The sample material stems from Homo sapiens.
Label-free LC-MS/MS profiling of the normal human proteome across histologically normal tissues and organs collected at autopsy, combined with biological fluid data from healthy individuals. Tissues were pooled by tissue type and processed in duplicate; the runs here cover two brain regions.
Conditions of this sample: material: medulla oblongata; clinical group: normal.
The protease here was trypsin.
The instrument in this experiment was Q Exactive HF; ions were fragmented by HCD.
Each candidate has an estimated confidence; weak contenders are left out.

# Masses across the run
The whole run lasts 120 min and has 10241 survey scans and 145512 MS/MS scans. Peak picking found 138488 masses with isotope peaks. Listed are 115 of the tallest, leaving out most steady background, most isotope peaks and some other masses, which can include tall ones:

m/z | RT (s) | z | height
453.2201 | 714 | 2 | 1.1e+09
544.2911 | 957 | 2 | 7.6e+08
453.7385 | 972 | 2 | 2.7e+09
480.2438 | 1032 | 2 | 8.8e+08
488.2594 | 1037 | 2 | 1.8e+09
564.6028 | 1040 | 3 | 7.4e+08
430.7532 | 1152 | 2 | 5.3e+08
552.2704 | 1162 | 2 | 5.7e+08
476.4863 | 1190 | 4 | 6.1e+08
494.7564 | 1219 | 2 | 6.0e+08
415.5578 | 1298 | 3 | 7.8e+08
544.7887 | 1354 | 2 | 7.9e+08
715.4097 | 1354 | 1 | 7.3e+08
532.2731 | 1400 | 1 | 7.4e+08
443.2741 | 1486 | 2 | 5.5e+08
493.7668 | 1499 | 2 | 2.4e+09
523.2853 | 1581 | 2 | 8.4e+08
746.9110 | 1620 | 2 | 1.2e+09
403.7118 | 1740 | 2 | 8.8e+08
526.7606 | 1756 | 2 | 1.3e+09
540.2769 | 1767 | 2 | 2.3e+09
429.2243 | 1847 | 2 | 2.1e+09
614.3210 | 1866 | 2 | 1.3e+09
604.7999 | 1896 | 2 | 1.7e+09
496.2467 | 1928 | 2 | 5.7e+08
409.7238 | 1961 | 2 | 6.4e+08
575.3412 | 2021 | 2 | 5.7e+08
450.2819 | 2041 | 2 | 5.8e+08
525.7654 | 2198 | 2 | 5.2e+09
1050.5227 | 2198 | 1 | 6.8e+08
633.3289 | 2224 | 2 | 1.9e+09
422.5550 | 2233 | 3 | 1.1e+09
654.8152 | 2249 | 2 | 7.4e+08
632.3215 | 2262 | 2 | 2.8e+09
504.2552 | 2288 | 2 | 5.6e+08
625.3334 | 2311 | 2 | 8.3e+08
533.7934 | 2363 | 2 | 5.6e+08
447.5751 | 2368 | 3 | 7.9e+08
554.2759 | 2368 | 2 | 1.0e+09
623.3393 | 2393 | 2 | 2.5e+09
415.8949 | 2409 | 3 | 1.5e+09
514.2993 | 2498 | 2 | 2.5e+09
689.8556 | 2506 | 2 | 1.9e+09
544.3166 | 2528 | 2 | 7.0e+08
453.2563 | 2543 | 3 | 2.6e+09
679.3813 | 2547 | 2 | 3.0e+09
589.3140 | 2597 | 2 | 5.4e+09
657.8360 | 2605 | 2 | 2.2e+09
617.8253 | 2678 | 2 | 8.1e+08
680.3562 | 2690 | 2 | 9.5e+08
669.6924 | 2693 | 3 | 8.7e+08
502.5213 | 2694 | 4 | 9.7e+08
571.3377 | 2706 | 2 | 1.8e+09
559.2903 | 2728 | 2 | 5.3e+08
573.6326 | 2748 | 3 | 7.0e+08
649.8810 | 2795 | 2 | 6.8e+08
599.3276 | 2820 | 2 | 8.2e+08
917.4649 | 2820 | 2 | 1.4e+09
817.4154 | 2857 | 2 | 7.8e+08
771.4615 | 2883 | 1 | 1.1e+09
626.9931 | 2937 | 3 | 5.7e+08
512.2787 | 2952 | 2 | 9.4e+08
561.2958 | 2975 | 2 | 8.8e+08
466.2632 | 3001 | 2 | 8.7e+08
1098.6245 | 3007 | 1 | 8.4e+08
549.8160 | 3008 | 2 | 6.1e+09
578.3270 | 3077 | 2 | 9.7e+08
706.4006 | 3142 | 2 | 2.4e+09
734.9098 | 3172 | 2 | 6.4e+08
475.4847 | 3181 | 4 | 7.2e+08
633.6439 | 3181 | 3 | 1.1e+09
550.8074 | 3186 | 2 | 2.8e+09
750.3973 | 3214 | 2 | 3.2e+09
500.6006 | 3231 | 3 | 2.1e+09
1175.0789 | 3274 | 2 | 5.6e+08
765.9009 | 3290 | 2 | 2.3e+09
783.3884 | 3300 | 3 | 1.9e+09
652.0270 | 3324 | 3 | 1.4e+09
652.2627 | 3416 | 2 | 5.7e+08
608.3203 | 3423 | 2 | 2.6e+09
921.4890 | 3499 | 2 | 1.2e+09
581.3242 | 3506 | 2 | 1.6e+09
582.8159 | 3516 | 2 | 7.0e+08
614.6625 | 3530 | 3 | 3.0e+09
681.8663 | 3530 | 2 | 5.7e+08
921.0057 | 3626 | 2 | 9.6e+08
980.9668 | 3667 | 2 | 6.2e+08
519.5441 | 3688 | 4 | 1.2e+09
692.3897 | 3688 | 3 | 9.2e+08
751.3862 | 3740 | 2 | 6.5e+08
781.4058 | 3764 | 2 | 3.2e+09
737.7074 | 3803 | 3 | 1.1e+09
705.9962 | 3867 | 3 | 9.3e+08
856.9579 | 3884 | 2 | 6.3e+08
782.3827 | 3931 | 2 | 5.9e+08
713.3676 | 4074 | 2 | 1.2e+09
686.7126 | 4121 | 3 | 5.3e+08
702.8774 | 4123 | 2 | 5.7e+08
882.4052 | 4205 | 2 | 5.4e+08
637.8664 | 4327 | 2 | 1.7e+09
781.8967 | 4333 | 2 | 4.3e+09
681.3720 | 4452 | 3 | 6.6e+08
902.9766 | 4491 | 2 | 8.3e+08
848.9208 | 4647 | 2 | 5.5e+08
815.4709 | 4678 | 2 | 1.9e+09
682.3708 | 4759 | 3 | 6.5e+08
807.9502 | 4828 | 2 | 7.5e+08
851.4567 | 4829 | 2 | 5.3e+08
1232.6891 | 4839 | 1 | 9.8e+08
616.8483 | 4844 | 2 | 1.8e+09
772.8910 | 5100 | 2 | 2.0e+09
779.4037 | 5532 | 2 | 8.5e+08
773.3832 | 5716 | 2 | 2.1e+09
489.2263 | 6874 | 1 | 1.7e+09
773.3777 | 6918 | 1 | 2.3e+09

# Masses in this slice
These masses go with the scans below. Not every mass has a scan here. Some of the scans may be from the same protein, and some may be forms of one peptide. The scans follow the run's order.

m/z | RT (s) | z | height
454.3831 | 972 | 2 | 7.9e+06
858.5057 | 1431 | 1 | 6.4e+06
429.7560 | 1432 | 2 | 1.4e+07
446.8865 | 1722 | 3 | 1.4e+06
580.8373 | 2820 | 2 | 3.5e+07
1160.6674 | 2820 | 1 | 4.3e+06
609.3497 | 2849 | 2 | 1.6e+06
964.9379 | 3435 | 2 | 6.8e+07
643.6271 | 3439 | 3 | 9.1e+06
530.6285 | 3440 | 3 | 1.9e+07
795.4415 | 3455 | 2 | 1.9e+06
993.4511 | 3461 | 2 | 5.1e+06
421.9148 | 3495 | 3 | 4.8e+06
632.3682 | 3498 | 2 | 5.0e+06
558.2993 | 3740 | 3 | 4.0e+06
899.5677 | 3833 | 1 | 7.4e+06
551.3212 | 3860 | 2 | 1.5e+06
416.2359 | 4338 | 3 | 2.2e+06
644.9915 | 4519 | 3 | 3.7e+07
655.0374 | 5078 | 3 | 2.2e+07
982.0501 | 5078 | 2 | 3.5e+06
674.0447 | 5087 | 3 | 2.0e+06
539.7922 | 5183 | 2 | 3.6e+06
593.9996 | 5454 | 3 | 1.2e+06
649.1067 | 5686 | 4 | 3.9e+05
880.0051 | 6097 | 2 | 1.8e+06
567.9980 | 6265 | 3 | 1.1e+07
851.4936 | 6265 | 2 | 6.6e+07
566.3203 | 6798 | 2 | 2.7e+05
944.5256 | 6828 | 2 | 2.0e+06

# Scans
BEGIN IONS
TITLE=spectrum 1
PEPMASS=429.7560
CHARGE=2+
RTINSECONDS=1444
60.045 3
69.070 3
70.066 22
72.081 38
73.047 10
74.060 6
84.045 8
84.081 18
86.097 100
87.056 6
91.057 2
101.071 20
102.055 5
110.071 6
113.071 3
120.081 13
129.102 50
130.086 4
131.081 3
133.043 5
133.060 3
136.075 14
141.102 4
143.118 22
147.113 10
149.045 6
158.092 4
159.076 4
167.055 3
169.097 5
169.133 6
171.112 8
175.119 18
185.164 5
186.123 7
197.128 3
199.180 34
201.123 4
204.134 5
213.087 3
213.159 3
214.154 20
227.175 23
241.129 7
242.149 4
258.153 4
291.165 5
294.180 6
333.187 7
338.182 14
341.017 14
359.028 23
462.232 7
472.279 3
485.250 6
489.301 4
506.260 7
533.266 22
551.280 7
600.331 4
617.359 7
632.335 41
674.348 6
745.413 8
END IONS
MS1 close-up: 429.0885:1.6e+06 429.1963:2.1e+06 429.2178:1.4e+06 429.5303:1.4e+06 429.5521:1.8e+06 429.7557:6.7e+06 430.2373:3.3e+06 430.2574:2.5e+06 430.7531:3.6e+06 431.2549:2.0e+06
Assignments:
m/z 175.119: y1
m/z 333.187: y3
m/z 462.232: y4
m/z 533.266: y5
m/z 632.335: y6
m/z 745.413: y7
m/z 227.175: b2
m/z 158.092: y1-NH3
m/z 258.153: y2-H2O
m/z 199.180: a2
m/z 131.081: internal GT-CO
m/z 143.118: internal VA-CO
m/z 159.076: internal GT
m/z 171.112: internal VA
m/z 185.164: internal LV-CO
m/z 213.159: internal LV
m/z 72.081: imm(V)
m/z 74.060: imm(T)
m/z 84.045: imm(E-H2O)
m/z 86.097: imm(L/I)
m/z 102.055: imm(E)
Suggested sequence: ILVAEGTR
Certainty: 0.90

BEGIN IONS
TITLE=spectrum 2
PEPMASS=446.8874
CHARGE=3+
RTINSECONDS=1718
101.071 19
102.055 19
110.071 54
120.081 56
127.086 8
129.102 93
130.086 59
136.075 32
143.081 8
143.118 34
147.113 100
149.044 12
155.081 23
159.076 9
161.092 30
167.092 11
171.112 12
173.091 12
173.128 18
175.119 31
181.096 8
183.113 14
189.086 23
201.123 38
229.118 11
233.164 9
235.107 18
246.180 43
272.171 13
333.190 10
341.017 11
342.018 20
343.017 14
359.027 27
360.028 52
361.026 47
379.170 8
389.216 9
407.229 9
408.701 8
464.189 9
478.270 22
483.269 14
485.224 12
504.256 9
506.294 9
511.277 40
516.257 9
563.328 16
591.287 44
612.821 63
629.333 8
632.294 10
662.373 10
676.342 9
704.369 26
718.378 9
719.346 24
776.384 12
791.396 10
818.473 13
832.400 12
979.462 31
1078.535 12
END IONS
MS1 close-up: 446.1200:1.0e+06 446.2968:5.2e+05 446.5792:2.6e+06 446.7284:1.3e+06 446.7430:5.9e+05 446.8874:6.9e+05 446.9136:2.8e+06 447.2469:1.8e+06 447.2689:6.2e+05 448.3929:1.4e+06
Assignments:
m/z 175.119: y1
m/z 333.190: y3
m/z 173.091: b2
m/z 155.081: b2-H2O
Suggested sequence: TASGSSVTSLDGTR
Certainty: 0.60

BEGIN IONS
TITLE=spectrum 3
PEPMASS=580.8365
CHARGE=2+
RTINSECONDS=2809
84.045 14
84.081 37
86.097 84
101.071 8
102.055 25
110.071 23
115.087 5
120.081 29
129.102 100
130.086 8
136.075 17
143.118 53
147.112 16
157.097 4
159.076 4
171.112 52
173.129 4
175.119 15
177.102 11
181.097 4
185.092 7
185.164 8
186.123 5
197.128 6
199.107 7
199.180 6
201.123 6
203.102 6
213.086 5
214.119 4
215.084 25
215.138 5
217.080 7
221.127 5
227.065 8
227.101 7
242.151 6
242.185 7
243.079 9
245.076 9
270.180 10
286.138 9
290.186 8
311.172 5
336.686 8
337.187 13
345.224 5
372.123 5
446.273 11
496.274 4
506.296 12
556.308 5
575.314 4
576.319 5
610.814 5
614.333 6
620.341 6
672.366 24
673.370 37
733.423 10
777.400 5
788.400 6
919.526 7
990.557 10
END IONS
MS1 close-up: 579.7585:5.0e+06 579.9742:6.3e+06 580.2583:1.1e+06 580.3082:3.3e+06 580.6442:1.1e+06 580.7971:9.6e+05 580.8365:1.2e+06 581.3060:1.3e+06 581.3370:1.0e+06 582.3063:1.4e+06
Assignments:
m/z 147.112: y1
m/z 506.296: y4
m/z 620.341: y5
m/z 733.423: y6
m/z 919.526: y8
m/z 990.557: y9
m/z 171.112: b2
m/z 242.151: b3
m/z 129.102: y1-H2O
m/z 130.086: y1-NH3
m/z 311.172: b4-H2O
m/z 143.118: a2
m/z 84.081: imm(K-NH3)
m/z 86.097: imm(L/I)
m/z 136.075: imm(Y)
Suggested sequence: VAASVLNPYVK
Certainty: 0.99

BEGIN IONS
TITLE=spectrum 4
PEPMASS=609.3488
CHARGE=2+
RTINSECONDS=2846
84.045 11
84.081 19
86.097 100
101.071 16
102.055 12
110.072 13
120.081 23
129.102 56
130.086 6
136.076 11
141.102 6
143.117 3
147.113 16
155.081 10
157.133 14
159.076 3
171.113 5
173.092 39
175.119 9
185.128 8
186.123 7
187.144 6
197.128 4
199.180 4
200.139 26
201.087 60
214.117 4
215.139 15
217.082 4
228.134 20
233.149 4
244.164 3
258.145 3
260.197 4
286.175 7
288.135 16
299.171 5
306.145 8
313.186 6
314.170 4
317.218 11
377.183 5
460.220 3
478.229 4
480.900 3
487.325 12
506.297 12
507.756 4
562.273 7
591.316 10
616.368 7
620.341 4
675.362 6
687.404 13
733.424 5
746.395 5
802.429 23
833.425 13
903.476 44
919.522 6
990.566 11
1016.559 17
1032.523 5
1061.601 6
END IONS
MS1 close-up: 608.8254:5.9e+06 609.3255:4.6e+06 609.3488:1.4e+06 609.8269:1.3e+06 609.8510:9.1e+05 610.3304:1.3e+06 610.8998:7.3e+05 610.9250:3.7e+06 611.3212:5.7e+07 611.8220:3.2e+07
Compared with scan 3, this peptide measures about 57.02 Da heavier. Recurring here: that scan's y1, y4, y5, y6, y8 and y9. Shifted by that mass: scan 3's b2 to 228.134, b3 to 299.171.
Assignments:
m/z 147.113: y1
m/z 506.297: y4
m/z 620.341: y5
m/z 733.424: y6
m/z 919.522: y8
m/z 990.566: y9
m/z 1061.601: y10
m/z 228.134: b2
m/z 299.171: b3
m/z 130.086: y1-NH3
m/z 129.102: a1
m/z 200.139: a2
m/z 258.145: internal ASV
m/z 84.081: imm(K-NH3)
m/z 86.097: imm(L/I)
m/z 136.076: imm(Y)
Suggested sequence: [+57.0215]-VAASVLNPYVK
Certainty: 0.70

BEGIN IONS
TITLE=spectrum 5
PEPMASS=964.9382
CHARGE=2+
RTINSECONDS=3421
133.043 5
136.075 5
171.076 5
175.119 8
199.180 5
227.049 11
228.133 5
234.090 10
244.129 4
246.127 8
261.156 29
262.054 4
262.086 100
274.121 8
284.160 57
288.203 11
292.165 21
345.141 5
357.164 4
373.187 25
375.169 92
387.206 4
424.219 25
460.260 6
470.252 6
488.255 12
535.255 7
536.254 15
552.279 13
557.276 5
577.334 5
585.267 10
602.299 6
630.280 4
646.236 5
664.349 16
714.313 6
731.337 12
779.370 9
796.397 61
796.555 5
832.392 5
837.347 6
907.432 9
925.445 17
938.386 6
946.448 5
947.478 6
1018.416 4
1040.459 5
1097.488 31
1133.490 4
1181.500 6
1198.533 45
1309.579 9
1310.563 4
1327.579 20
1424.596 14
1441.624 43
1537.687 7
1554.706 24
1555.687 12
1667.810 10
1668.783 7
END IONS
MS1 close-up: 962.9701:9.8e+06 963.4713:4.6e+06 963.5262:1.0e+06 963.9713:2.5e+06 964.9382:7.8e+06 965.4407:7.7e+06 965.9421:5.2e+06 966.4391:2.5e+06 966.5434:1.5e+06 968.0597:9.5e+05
Assignments:
m/z 261.156: y2
m/z 424.219: y3
m/z 552.279: y4
m/z 796.397: y6
m/z 925.445: y7
m/z 1040.459: y8
m/z 1097.488: y9
m/z 1198.533: y10
m/z 1327.579: y11
m/z 1441.624: y12
m/z 1554.706: y13
m/z 1667.810: y14
m/z 262.086: b2
m/z 375.169: b3
m/z 488.255: b4
m/z 602.299: b5
m/z 731.337: b6
m/z 832.392: b7
m/z 1133.490: b10
m/z 244.129: y2-NH3
m/z 535.255: y4-NH3
m/z 779.370: y6-NH3
m/z 907.432: y7-H2O
m/z 1181.500: y10-NH3
m/z 1309.579: y11-H2O
m/z 1310.563: y11-NH3
m/z 1424.596: y12-NH3
m/z 1537.687: y13-NH3
m/z 357.164: b3-H2O
m/z 470.252: b4-H2O
m/z 585.267: b5-NH3
m/z 714.313: b6-NH3
m/z 234.090: a2
m/z 460.260: a4
m/z 228.133: internal LN
m/z 246.127: internal C[+57.0215]L-CO
m/z 274.121: internal C[+57.0215]L
m/z 292.165: internal YK
m/z 345.141: internal NET
m/z 373.187: internal PFQ
m/z 387.206: internal C[+57.0215]LL
m/z 536.254: internal PFQY
m/z 664.349: internal PFQYK
m/z 133.043: imm(C(cam))
m/z 136.075: imm(Y)
Suggested sequence: TC[+57.0215]LLNETGDEPFQYKN
Certainty: 0.99

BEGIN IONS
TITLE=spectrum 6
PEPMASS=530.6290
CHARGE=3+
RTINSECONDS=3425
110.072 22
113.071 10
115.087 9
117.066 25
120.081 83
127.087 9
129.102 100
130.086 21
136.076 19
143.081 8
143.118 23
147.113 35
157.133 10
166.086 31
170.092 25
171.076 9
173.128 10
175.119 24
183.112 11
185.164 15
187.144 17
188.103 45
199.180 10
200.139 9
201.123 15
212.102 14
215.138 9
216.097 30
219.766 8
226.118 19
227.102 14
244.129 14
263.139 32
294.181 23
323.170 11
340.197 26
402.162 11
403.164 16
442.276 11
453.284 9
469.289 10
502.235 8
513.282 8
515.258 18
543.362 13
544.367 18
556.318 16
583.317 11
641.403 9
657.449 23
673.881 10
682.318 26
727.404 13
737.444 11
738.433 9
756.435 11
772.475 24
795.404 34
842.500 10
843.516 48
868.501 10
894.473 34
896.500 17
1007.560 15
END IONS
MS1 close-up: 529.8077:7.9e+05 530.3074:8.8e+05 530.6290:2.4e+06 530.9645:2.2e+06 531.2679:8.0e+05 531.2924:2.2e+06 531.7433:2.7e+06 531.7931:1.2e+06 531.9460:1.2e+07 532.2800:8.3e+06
Assignments:
m/z 147.113: y1
m/z 294.181: y2
m/z 682.318: y5
m/z 795.404: y6
m/z 894.473: y7
m/z 1007.560: y8
m/z 673.881: y11++
m/z 244.129: b2
m/z 583.317: b5
m/z 129.102: y1-H2O
m/z 130.086: y1-NH3
m/z 226.118: b2-H2O
m/z 227.102: b2-NH3
m/z 323.170: b3-H2O
m/z 340.197: internal PNK
m/z 403.164: internal LC[+57.0215]E
m/z 453.284: internal PNKL
m/z 502.235: internal VLC[+57.0215]E
m/z 120.081: imm(F)
Suggested sequence: KDPNKLVLC[+57.0215]EVFK
Certainty: 0.99

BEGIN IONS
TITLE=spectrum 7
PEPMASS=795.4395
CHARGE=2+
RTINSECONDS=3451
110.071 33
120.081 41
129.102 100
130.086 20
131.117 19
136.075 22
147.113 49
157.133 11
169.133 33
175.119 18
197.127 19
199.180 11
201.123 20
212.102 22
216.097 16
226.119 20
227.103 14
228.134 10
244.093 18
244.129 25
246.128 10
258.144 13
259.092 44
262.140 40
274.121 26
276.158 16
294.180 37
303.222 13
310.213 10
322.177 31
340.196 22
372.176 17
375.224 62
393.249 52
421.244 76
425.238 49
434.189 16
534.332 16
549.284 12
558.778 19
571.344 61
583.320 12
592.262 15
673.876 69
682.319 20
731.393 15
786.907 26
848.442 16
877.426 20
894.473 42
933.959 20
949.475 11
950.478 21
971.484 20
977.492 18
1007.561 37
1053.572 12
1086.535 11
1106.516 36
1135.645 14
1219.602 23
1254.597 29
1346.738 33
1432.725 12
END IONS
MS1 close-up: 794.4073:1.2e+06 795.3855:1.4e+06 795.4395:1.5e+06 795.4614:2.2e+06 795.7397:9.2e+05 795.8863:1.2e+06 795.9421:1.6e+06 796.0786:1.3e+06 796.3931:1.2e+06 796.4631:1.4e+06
Same neutral mass as scan 6, in a different charge state and at about the same time. The peaks in common include scan 6's b2, b5, y1, y2, y5, y7, y8 and y11++.
Assignments:
m/z 147.113: y1
m/z 294.180: y2
m/z 393.249: y3
m/z 682.319: y5
m/z 894.473: y7
m/z 1007.561: y8
m/z 1135.645: y9
m/z 1346.738: y11
m/z 673.876: y11++
m/z 731.393: y12++
m/z 244.129: b2
m/z 583.320: b5
m/z 129.102: y1-H2O
m/z 130.086: y1-NH3
m/z 226.119: b2-H2O
m/z 227.103: b2-NH3
m/z 340.196: b6-NH3++
m/z 120.081: imm(F)
Suggested sequence: KDPNKLVLC[+57.0215]EVFK
Certainty: 0.99

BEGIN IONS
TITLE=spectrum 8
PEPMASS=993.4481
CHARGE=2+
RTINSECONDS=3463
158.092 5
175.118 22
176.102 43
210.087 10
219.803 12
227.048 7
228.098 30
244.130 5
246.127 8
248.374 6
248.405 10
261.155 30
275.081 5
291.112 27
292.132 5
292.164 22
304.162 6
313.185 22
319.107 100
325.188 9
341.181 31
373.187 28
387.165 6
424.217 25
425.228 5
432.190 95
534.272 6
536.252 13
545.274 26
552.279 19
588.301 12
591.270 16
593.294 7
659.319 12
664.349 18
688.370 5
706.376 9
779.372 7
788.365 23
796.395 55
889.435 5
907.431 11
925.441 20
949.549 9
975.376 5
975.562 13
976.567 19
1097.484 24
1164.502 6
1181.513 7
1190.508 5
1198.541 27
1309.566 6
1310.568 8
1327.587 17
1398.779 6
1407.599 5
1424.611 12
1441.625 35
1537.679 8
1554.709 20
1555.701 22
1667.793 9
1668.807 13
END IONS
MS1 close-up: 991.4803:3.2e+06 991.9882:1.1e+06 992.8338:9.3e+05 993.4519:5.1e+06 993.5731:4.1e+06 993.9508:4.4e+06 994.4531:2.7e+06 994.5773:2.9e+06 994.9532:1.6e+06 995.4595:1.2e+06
Against scan 5, this peptide measures about 57.02 Da heavier. The peaks in common include that scan's y6, y7, y9, y10, y11, y12, y13 and y14. Shifted by that mass: that scan's b2 to 319.107, b3 to 432.190, b4 to 545.274, b5 to 659.319, b6 to 788.365.
Assignments:
m/z 261.155: y2
m/z 424.217: y3
m/z 552.279: y4
m/z 796.395: y6
m/z 925.441: y7
m/z 1097.484: y9
m/z 1198.541: y10
m/z 1327.587: y11
m/z 1441.625: y12
m/z 1554.709: y13
m/z 1667.793: y14
m/z 319.107: b2
m/z 432.190: b3
m/z 545.274: b4
m/z 659.319: b5
m/z 788.365: b6
m/z 1190.508: b10
m/z 244.130: y2-NH3
m/z 779.372: y6-NH3
m/z 907.431: y7-H2O
m/z 1181.513: y10-NH3
m/z 591.270: y10-NH3++
m/z 1309.566: y11-H2O
m/z 1310.568: y11-NH3
m/z 1424.611: y12-NH3
m/z 1537.679: y13-NH3
m/z 291.112: a2
m/z 292.132: internal QY
m/z 292.164: internal YK
m/z 373.187: internal PFQ
m/z 536.252: internal PFQY
m/z 664.349: internal PFQYK
m/z 1555.701: y13 iso1
m/z 1668.807: y14 iso1
Suggested sequence: [+57.0215]-TC[+57.0215]LLNETGDEPFQYKN
Certainty: 0.85

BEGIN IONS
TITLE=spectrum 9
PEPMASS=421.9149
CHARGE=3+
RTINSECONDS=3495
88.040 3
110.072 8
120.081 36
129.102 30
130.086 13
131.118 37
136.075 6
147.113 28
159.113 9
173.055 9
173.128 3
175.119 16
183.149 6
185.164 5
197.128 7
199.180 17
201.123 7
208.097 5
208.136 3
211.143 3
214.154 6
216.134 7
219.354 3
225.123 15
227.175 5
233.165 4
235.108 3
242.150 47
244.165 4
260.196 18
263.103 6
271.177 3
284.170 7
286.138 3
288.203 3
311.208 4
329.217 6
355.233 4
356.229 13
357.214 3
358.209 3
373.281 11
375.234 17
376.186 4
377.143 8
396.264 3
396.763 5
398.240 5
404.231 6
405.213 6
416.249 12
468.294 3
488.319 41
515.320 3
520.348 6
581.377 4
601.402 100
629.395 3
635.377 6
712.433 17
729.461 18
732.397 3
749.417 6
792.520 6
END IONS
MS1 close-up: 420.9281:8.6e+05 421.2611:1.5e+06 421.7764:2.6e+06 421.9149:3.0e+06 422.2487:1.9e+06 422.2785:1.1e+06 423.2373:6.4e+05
Assignments:
m/z 147.113: y1
m/z 260.196: y2
m/z 373.281: y3
m/z 520.348: y4
m/z 635.377: y5
m/z 749.417: y6
m/z 216.134: b2
m/z 329.217: b3
m/z 416.249: b4
m/z 515.320: b5
m/z 129.102: y1-H2O
m/z 130.086: y1-NH3
m/z 732.397: y6-NH3
m/z 311.208: b3-H2O
m/z 398.240: b4-H2O
m/z 376.186: internal DFI
m/z 377.143: internal NDF
m/z 88.040: imm(D)
m/z 120.081: imm(F)
Suggested sequence: SKISVNDFIIK
Certainty: 0.99

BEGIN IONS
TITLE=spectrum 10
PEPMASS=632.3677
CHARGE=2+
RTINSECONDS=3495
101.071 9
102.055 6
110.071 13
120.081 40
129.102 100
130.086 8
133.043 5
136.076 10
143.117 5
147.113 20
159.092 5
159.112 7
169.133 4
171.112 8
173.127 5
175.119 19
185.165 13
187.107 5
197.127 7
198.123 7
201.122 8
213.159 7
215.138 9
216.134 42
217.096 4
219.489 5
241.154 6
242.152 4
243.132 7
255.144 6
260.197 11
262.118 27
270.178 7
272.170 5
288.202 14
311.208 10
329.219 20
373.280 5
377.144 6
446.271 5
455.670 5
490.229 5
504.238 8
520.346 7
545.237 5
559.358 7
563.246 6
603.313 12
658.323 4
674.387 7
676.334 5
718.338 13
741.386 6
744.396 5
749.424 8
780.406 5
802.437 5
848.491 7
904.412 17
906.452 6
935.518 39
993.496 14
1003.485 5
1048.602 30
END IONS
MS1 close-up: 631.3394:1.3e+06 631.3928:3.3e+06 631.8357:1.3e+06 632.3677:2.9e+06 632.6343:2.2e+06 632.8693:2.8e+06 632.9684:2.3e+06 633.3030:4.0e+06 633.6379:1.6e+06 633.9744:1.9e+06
The same neutral mass as scan 9, in a different charge state and at about the same time. Recurring here: scan 9's b2, b3, y1, y2, y3, y4 and y6.
Assignments:
m/z 147.113: y1
m/z 260.197: y2
m/z 373.280: y3
m/z 520.346: y4
m/z 749.424: y6
m/z 848.491: y7
m/z 935.518: y8
m/z 1048.602: y9
m/z 216.134: b2
m/z 329.219: b3
m/z 129.102: y1-H2O
m/z 130.086: y1-NH3
m/z 198.123: b2-H2O
m/z 311.208: b3-H2O
m/z 377.144: internal NDF
m/z 490.229: internal NDFI
m/z 120.081: imm(F)
Suggested sequence: SKISVNDFIIK
Certainty: 0.99

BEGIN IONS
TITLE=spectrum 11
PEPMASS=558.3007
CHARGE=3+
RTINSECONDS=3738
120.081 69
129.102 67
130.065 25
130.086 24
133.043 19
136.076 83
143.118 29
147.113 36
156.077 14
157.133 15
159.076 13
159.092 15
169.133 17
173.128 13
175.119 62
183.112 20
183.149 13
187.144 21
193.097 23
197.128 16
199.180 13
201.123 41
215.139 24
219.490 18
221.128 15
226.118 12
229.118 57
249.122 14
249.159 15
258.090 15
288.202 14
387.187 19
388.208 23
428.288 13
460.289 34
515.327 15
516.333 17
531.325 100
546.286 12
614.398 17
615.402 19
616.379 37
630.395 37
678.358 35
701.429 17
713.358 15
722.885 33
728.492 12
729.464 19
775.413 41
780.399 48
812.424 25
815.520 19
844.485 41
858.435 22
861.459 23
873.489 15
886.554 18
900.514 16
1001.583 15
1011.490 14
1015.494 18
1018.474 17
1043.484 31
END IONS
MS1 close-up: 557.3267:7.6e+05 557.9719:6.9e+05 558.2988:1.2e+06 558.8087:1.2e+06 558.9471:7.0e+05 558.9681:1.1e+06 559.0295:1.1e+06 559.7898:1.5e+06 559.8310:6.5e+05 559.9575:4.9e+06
Assignments:
m/z 175.119: y1
m/z 288.202: y2
m/z 460.289: y4
m/z 531.325: y5
m/z 630.395: y6
m/z 701.429: y7
m/z 861.459: y8
m/z 722.885: y13++
m/z 780.399: y14++
m/z 229.118: b2
m/z 713.358: b6
m/z 812.424: b7
m/z 1043.484: b9
m/z 201.123: a2
m/z 1015.494: a9
m/z 133.043: imm(C(cam))
Suggested sequence: IDNDRVVC[+57.0215]AVATALR
Certainty: 0.99

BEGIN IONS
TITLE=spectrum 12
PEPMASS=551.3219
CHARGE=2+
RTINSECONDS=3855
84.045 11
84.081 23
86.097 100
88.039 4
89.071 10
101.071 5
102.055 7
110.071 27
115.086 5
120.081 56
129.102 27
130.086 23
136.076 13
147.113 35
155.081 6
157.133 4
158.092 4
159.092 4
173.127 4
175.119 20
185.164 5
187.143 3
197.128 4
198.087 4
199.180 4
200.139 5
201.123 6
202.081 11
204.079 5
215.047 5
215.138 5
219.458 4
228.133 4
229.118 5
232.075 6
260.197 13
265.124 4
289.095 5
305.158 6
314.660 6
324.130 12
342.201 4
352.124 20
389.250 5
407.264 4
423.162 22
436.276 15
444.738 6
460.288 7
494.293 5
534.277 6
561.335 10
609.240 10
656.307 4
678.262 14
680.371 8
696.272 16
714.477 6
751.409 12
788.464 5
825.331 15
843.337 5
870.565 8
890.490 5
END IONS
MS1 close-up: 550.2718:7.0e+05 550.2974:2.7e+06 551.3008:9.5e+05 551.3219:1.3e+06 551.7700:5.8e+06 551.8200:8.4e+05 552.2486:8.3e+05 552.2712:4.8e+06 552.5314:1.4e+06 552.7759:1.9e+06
Assignments:
m/z 147.113: y1
m/z 260.197: y2
m/z 714.477: y6
m/z 870.565: y8
m/z 232.075: b2
m/z 289.095: b3
m/z 129.102: y1-H2O
m/z 130.086: y1-NH3
m/z 204.079: a2
m/z 342.201: internal IVE
m/z 84.045: imm(E-H2O)
m/z 84.081: imm(K-NH3)
m/z 86.097: imm(L/I)
m/z 102.055: imm(E)
Suggested sequence: AC[+57.0215]GVIVELIK
Certainty: 0.99

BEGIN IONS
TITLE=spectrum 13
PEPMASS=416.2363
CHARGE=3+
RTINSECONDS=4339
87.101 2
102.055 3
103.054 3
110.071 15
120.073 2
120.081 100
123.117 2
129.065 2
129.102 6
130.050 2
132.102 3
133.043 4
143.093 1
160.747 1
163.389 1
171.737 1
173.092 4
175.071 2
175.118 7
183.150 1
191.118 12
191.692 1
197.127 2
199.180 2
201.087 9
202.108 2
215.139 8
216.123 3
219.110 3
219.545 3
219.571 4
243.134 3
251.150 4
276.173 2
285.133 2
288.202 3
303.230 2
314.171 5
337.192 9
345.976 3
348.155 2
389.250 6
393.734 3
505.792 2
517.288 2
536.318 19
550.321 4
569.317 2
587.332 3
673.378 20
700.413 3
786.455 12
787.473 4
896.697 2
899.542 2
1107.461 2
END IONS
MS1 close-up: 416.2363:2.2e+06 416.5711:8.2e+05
Assignments:
m/z 175.118: y1
m/z 288.202: y2
m/z 389.250: y3
m/z 536.318: y4
m/z 673.378: y5
m/z 337.192: y5++
m/z 786.455: y6
m/z 393.734: y6++
m/z 899.542: y7
m/z 550.321: y9++
m/z 219.110: b2
m/z 348.155: b3
m/z 505.792: y8-H2O++
m/z 191.118: a2
m/z 173.092: internal AE-CO
m/z 197.127: internal TL-H2O
m/z 201.087: internal AE
m/z 215.139: internal TL
m/z 243.134: internal EI
m/z 251.150: internal LH
m/z 285.133: internal HF
m/z 314.171: internal AEI
m/z 102.055: imm(E)
m/z 110.071: imm(H)
m/z 120.081: imm(F)
Suggested sequence: FAEILHFTLR
Certainty: 0.99

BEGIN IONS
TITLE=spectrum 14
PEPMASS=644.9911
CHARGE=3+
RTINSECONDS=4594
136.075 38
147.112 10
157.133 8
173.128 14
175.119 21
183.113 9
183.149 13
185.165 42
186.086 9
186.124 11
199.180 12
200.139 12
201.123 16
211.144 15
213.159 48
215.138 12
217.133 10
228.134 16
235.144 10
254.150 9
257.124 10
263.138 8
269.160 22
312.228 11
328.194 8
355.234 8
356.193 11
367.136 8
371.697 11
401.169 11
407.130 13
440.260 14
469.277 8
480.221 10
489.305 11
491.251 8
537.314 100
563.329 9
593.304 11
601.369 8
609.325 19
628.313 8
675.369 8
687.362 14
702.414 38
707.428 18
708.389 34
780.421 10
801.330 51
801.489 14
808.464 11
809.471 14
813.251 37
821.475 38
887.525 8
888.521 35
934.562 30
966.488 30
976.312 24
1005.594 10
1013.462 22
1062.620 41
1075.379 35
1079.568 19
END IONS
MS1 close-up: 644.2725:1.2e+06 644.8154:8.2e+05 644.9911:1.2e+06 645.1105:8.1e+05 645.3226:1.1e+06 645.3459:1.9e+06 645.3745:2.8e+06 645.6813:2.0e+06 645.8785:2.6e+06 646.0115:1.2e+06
Assignments:
m/z 175.119: y1
m/z 601.369: y5
m/z 702.414: y6
m/z 801.489: y7
m/z 888.521: y8
m/z 801.330: b7
m/z 401.169: b7++
Suggested sequence: RPSANC[+57.0215]DPFSVTEALIR
Certainty: 0.90
Likely also present: GAVGALLVYDIAK (2+, m/z 645.38): y1 147.112, b3 228.134, b5 356.193, b6 469.277, y5 609.325, y6 708.389, y7 821.475, y8 934.562, y9 1005.594, y10 1062.620

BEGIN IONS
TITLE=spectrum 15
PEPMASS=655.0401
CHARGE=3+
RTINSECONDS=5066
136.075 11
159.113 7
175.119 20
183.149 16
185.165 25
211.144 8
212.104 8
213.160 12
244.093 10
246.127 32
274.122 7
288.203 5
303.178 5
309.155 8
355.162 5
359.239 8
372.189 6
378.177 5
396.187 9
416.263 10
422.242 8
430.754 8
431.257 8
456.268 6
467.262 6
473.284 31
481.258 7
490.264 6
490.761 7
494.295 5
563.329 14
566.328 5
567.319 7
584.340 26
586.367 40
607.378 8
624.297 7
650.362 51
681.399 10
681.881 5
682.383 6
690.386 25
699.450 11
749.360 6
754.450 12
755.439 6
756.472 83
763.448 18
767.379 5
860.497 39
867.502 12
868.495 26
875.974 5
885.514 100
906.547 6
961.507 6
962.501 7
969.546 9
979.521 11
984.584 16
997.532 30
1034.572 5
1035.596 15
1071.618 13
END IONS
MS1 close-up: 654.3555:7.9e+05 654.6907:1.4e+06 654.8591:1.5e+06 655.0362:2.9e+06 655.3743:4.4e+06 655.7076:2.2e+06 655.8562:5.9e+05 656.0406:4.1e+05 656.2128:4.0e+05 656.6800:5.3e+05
Assignments:
m/z 175.119: y1
m/z 288.203: y2
m/z 359.239: y3
m/z 473.284: y4
m/z 586.367: y5
m/z 699.450: y6
m/z 756.472: y7
m/z 885.514: y8
m/z 984.584: y9
m/z 1071.618: y10
m/z 690.386: y13++
m/z 875.974: y16++
m/z 213.160: b2
m/z 584.340: b5
m/z 681.399: b6
m/z 979.521: b9
m/z 490.264: b9++
m/z 867.502: y8-H2O
m/z 868.495: y8-NH3
m/z 566.328: b5-H2O
m/z 567.319: b5-NH3
m/z 961.507: b9-H2O
m/z 962.501: b9-NH3
m/z 481.258: b9-H2O++
m/z 185.165: a2
m/z 212.104: internal PN
m/z 244.093: internal DQ
m/z 309.155: internal PPN
m/z 372.189: internal KDQ
m/z 396.187: internal PPNS
m/z 624.297: internal PPNSVE
Suggested sequence: VLKDQPPNSVEGLLNALR
Certainty: 0.99

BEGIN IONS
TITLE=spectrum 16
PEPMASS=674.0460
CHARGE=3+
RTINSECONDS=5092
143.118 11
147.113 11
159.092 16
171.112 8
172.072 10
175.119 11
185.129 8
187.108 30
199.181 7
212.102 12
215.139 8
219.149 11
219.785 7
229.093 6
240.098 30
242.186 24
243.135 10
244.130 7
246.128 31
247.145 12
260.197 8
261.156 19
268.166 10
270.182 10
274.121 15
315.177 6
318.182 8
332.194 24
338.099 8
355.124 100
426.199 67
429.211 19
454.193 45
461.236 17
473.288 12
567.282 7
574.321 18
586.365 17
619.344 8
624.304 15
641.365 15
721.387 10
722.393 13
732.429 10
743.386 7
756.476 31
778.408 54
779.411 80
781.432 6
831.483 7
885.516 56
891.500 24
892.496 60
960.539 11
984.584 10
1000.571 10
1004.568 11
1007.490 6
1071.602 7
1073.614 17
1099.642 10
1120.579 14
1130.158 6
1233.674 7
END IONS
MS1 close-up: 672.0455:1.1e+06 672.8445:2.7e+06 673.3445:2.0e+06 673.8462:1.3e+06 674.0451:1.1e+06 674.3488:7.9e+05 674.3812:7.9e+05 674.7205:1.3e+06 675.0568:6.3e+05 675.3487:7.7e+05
Against scan 15, this peptide measures about 57.02 Da heavier. The peaks in common include scan 15's y1, y4, y5, y7, y8, y9 and y10. Shifted by that mass: scan 15's b2 to 270.182, b5 to 641.365.
Assignments:
m/z 175.119: y1
m/z 473.288: y4
m/z 586.365: y5
m/z 756.476: y7
m/z 885.516: y8
m/z 984.584: y9
m/z 1071.602: y10
m/z 270.182: b2
m/z 641.365: b5
m/z 721.387: b6-NH3
m/z 242.186: a2
Suggested sequence: [+57.0215]-VLKDQPPNSVEGLLNALR
Certainty: 0.60

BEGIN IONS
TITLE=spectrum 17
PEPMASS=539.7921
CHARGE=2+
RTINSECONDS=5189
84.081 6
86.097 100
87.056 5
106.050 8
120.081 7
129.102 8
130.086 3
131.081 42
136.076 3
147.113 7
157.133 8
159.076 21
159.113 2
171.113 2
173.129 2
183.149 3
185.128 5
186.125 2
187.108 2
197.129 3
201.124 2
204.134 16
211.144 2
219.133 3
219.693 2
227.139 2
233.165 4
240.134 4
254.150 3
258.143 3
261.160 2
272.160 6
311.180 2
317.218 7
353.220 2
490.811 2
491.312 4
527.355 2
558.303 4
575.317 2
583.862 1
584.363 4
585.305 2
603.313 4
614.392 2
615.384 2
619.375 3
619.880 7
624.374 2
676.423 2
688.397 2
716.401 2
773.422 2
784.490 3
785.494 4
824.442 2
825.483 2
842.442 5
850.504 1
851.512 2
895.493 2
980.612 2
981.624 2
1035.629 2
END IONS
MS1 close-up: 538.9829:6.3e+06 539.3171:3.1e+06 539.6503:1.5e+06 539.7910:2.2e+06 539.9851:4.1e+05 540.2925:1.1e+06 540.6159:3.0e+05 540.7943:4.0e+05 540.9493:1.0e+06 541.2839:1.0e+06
Assignments:
m/z 106.050: y1
m/z 219.133: y2
m/z 603.313: b6
m/z 716.401: b7
m/z 773.422: b8
m/z 201.124: y2-H2O
m/z 585.305: b6-H2O
m/z 842.442: b9-H2O
m/z 171.113: a2
m/z 575.317: a6
m/z 240.134: internal IGS-H2O
m/z 258.143: internal IGS
m/z 86.097: imm(L/I)
m/z 120.081: imm(F)
Suggested sequence: TPIGSFLGSLS
Certainty: 0.80

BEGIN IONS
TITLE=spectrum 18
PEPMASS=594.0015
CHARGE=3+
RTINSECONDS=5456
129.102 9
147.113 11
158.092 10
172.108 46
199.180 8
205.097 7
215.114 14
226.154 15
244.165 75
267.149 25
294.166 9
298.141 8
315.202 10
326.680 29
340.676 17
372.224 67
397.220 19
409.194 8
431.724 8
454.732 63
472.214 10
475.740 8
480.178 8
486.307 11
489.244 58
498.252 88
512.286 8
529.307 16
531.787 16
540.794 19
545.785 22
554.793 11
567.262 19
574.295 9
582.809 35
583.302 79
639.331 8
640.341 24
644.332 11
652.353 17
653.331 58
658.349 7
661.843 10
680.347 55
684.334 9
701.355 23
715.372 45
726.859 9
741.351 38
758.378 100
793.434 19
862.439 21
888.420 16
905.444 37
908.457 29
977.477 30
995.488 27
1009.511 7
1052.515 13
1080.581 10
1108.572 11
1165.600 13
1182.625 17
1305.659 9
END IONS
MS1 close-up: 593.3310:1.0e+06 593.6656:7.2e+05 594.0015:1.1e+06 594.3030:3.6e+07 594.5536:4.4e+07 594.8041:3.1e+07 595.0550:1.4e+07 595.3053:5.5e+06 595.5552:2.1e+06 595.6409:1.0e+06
Assignments:
m/z 147.113: y1
m/z 486.307: y10++
m/z 226.154: b2
m/z 908.457: b8
m/z 454.732: b8++
m/z 995.488: b9
m/z 498.252: b9++
m/z 1108.572: b10
m/z 554.793: b10++
m/z 1165.600: b11
m/z 583.302: b11++
m/z 129.102: y1-H2O
m/z 977.477: b9-H2O
m/z 489.244: b9-H2O++
m/z 545.785: b10-H2O++
m/z 574.295: b11-H2O++
m/z 652.353: b12-H2O++
m/z 1080.581: a10
m/z 298.141: internal PAE
Suggested sequence: KPAEYGYVSLGRLGAAK
Certainty: 0.75

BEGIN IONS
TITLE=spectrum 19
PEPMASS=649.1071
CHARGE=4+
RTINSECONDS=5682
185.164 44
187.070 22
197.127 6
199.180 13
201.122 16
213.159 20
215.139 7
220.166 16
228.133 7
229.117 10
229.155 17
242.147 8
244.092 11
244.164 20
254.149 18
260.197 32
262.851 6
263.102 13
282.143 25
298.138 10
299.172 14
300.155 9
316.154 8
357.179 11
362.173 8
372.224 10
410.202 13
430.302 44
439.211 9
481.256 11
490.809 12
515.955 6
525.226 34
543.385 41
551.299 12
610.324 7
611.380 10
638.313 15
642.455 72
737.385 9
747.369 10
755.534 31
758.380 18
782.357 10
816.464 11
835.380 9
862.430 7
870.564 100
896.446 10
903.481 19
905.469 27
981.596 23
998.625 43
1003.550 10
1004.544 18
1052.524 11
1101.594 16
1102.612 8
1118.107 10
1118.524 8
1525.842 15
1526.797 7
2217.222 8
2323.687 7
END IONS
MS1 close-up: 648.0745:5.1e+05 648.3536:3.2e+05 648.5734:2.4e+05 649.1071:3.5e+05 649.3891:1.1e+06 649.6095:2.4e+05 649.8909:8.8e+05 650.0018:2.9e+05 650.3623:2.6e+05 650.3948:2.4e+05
Assignments:
m/z 816.464: y7
m/z 903.481: y8
m/z 1004.544: y9
m/z 1101.594: y10
m/z 551.299: y10++
m/z 1525.842: y14
m/z 905.469: y16++
m/z 1003.550: y18++
m/z 213.159: b2
m/z 185.164: a2
Suggested sequence: LVFDIPVFHPLVDPTSGELDVKR
Certainty: 0.90
Likely also present: EGLQDIVIGIIK (2+, m/z 649.39): b2 187.070, y2 260.197, b3 300.155, y4 430.302, y5 543.385, y6 642.455, y8 870.564, y9 998.625

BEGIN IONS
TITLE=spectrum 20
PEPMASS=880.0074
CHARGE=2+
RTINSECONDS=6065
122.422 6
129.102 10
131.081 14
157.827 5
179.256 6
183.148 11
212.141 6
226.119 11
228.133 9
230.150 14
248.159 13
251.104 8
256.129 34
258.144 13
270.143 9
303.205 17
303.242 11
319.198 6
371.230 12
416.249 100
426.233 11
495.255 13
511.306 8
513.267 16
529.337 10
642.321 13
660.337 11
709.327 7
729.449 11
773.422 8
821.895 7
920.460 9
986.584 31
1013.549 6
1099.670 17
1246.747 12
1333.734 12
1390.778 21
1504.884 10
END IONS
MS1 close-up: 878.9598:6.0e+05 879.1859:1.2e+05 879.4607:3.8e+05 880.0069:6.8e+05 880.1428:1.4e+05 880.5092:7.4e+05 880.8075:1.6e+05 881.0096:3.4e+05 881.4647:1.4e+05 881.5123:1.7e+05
Assignments:
m/z 248.159: y2
m/z 319.198: y3
m/z 416.249: y4
m/z 529.337: y5
m/z 729.449: y7
m/z 986.584: y10
m/z 1099.670: y11
m/z 1246.747: y12
m/z 1390.778: y14
m/z 256.129: b2
m/z 426.233: b4
m/z 513.267: b5
m/z 660.337: b6
m/z 773.422: b7
m/z 129.102: y1-H2O
m/z 230.150: y2-H2O
m/z 495.255: b5-H2O
m/z 642.321: b6-H2O
m/z 131.081: a1
m/z 228.133: a2
m/z 258.144: internal IGS
m/z 270.143: internal PAT
m/z 371.230: internal LGSL
Suggested sequence: [+57.0215]-TPIGSFLGSLSLLPATK
Certainty: 0.65

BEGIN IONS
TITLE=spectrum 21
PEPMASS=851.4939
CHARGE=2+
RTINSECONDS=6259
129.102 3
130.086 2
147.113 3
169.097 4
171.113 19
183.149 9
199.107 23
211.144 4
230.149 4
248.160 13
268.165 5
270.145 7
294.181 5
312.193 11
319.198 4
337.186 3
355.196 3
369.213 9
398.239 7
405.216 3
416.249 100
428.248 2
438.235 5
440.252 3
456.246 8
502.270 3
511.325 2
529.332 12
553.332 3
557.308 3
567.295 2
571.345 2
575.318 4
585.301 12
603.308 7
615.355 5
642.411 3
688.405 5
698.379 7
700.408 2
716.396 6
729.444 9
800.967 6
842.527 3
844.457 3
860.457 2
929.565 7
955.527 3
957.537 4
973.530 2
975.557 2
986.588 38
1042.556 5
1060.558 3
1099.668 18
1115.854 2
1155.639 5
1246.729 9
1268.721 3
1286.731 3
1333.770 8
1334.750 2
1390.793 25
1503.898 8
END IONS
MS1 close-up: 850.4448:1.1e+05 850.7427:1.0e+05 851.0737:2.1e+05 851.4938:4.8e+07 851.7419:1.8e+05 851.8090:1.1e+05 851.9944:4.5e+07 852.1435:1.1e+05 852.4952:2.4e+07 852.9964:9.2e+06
Assignments:
m/z 147.113: y1
m/z 248.160: y2
m/z 319.198: y3
m/z 416.249: y4
m/z 529.332: y5
m/z 642.411: y6
m/z 729.444: y7
m/z 842.527: y8
m/z 929.565: y9
m/z 986.588: y10
m/z 1099.668: y11
m/z 1246.729: y12
m/z 1333.770: y13
m/z 1390.793: y14
m/z 1503.898: y15
m/z 800.967: y16++
m/z 199.107: b2
m/z 312.193: b3
m/z 369.213: b4
m/z 456.246: b5
m/z 603.308: b6
m/z 716.396: b7
m/z 860.457: b9
m/z 973.530: b10
m/z 1060.558: b11
m/z 1286.731: b13
m/z 129.102: y1-H2O
m/z 130.086: y1-NH3
m/z 230.149: y2-H2O
m/z 398.239: y4-H2O
m/z 511.325: y5-H2O
m/z 615.355: y12-NH3++
m/z 294.181: b3-H2O
m/z 438.235: b5-H2O
m/z 585.301: b6-H2O
m/z 698.379: b7-H2O
m/z 955.527: b10-H2O
m/z 1042.556: b11-H2O
m/z 1155.639: b12-H2O
m/z 1268.721: b13-H2O
m/z 171.113: a2
m/z 428.248: a5
m/z 575.318: a6
m/z 688.405: a7
m/z 169.097: internal PA
m/z 183.149: internal PI-CO
m/z 211.144: internal PI
m/z 268.165: internal PIG
m/z 270.145: internal PAT
m/z 355.196: internal PIGS
Suggested sequence: TPIGSFLGSLSLLPATK
Certainty: 0.99

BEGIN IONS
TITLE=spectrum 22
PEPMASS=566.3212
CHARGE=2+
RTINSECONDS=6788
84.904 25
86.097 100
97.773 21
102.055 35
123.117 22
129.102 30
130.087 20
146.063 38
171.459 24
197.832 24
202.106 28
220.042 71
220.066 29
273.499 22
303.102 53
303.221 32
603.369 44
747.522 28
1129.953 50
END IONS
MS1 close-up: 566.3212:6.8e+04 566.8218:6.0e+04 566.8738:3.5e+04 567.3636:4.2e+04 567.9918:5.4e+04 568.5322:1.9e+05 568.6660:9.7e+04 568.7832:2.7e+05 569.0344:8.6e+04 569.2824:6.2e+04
Assignments:
m/z 603.369: y5
m/z 303.102: b2
m/z 129.102: y1-H2O
m/z 130.087: y1-NH3
m/z 146.063: a1
m/z 86.097: imm(L/I)
m/z 102.055: imm(E)
Suggested sequence: [+42.0106]-MELITILEK
Certainty: 0.65

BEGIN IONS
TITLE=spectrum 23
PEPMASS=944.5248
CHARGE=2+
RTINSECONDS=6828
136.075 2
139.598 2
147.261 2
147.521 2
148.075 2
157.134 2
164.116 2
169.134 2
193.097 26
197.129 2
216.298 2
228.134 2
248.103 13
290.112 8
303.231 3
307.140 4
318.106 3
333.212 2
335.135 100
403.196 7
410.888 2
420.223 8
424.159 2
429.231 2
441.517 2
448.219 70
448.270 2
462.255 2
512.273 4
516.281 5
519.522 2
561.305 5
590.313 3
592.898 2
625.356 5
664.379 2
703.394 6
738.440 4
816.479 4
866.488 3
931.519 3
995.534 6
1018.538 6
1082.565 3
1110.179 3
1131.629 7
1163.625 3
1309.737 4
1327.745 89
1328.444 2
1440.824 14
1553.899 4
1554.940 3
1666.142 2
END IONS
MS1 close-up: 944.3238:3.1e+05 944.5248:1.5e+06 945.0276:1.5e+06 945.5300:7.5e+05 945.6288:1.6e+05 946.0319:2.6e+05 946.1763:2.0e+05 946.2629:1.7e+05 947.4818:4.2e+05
Assignments:
m/z 333.212: y3
m/z 462.255: y4
m/z 590.313: y5
m/z 703.394: y6
m/z 816.479: y7
m/z 931.519: y8
m/z 1018.538: y9
m/z 1131.629: y10
m/z 1327.745: y12
m/z 664.379: y12++
m/z 1440.824: y13
m/z 1553.899: y14
m/z 335.135: b2
m/z 448.219: b3
m/z 561.305: b4
m/z 1309.737: y12-H2O
m/z 318.106: b2-NH3
m/z 193.097: a1
m/z 307.140: a2
m/z 420.223: a3
m/z 169.134: internal PV-CO
m/z 197.129: internal PV
m/z 228.134: internal NI
m/z 429.231: internal LSDI
m/z 512.273: internal PVLSD
m/z 625.356: internal PVLSDI
m/z 136.075: imm(Y)
Suggested sequence: [+57.0215]-YNIIPVLSDILQESVK
Certainty: 0.70

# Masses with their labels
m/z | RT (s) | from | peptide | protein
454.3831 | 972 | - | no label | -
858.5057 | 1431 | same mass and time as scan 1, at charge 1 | ILVAEGTR | DLAT
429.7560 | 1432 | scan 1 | ILVAEGTR | DLAT
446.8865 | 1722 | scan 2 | TASGSSVTSLDGTR (uncertain) | NDRG1, if the peptide is right
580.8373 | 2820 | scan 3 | VAASVLNPYVK | ATP5PO
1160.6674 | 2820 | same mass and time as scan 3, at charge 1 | VAASVLNPYVK | ATP5PO
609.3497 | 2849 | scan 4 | [+57.0215]-VAASVLNPYVK (uncertain) | ATP5PO, if the peptide is right
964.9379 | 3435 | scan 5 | TC[+57.0215]LLNETGDEPFQYKN | GLUL
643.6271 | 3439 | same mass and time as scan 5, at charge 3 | TC[+57.0215]LLNETGDEPFQYKN | GLUL
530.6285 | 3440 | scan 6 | KDPNKLVLC[+57.0215]EVFK | GLUL
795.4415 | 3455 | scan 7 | KDPNKLVLC[+57.0215]EVFK | GLUL
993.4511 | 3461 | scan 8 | [+57.0215]-TC[+57.0215]LLNETGDEPFQYKN | GLUL
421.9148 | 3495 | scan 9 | SKISVNDFIIK | DLAT
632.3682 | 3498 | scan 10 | SKISVNDFIIK | DLAT
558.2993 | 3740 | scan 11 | IDNDRVVC[+57.0215]AVATALR | CTNND2
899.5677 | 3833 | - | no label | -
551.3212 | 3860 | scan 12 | AC[+57.0215]GVIVELIK | RUVBL1
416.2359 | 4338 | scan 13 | FAEILHFTLR | CYRIB (or a close relative)
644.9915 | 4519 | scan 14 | RPSANC[+57.0215]DPFSVTEALIR | GLUL
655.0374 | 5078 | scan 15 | VLKDQPPNSVEGLLNALR | CYRIB
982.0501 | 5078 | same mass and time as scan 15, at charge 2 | VLKDQPPNSVEGLLNALR | CYRIB
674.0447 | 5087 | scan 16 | [+57.0215]-VLKDQPPNSVEGLLNALR (uncertain) | CYRIB, if the peptide is right
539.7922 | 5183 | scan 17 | TPIGSFLGSLS (uncertain) | ACAT1, if the peptide is right
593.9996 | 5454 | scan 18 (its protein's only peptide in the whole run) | KPAEYGYVSLGRLGAAK (uncertain) | CEBPB, if the peptide is right (rests on one peptide)
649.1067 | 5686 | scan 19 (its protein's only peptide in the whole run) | LVFDIPVFHPLVDPTSGELDVKR | AKTIP (rests on one peptide)
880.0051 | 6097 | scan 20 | [+57.0215]-TPIGSFLGSLSLLPATK (uncertain) | ACAT1, if the peptide is right
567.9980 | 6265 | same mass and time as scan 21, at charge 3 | TPIGSFLGSLSLLPATK | ACAT1
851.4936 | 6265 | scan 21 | TPIGSFLGSLSLLPATK | ACAT1
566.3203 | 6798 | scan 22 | [+42.0106]-MELITILEK (uncertain) | KPNB1, if the peptide is right
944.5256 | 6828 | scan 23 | [+57.0215]-YNIIPVLSDILQESVK (uncertain) | ATP6V1H, if the peptide is right

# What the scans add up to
- Scans 1, 9 and 10: 2 peptides of Dihydrolipoyllysine-residue acetyltransferase component of pyruvate dehydrogenase complex, mitochondrial (DLAT, P10515). These scans cover residues 148-155 and 472-482 of its 647 residues.
- Scans 5, 6, 7, 8 and 14: 3 peptides of Glutamine synthetase (GLUL, P15104). These scans cover residues 91-103 and 341-373 of its 373 residues.
- Scans 13 and 15: 2 peptides of CYFIP-related Rac1 interactor B (CYRIB, Q9NUQ9). These scans cover residues 132-141 and 287-304 of its 324 residues. 1 of the peptides could also come from a close relative. Scan 16 may belong here too.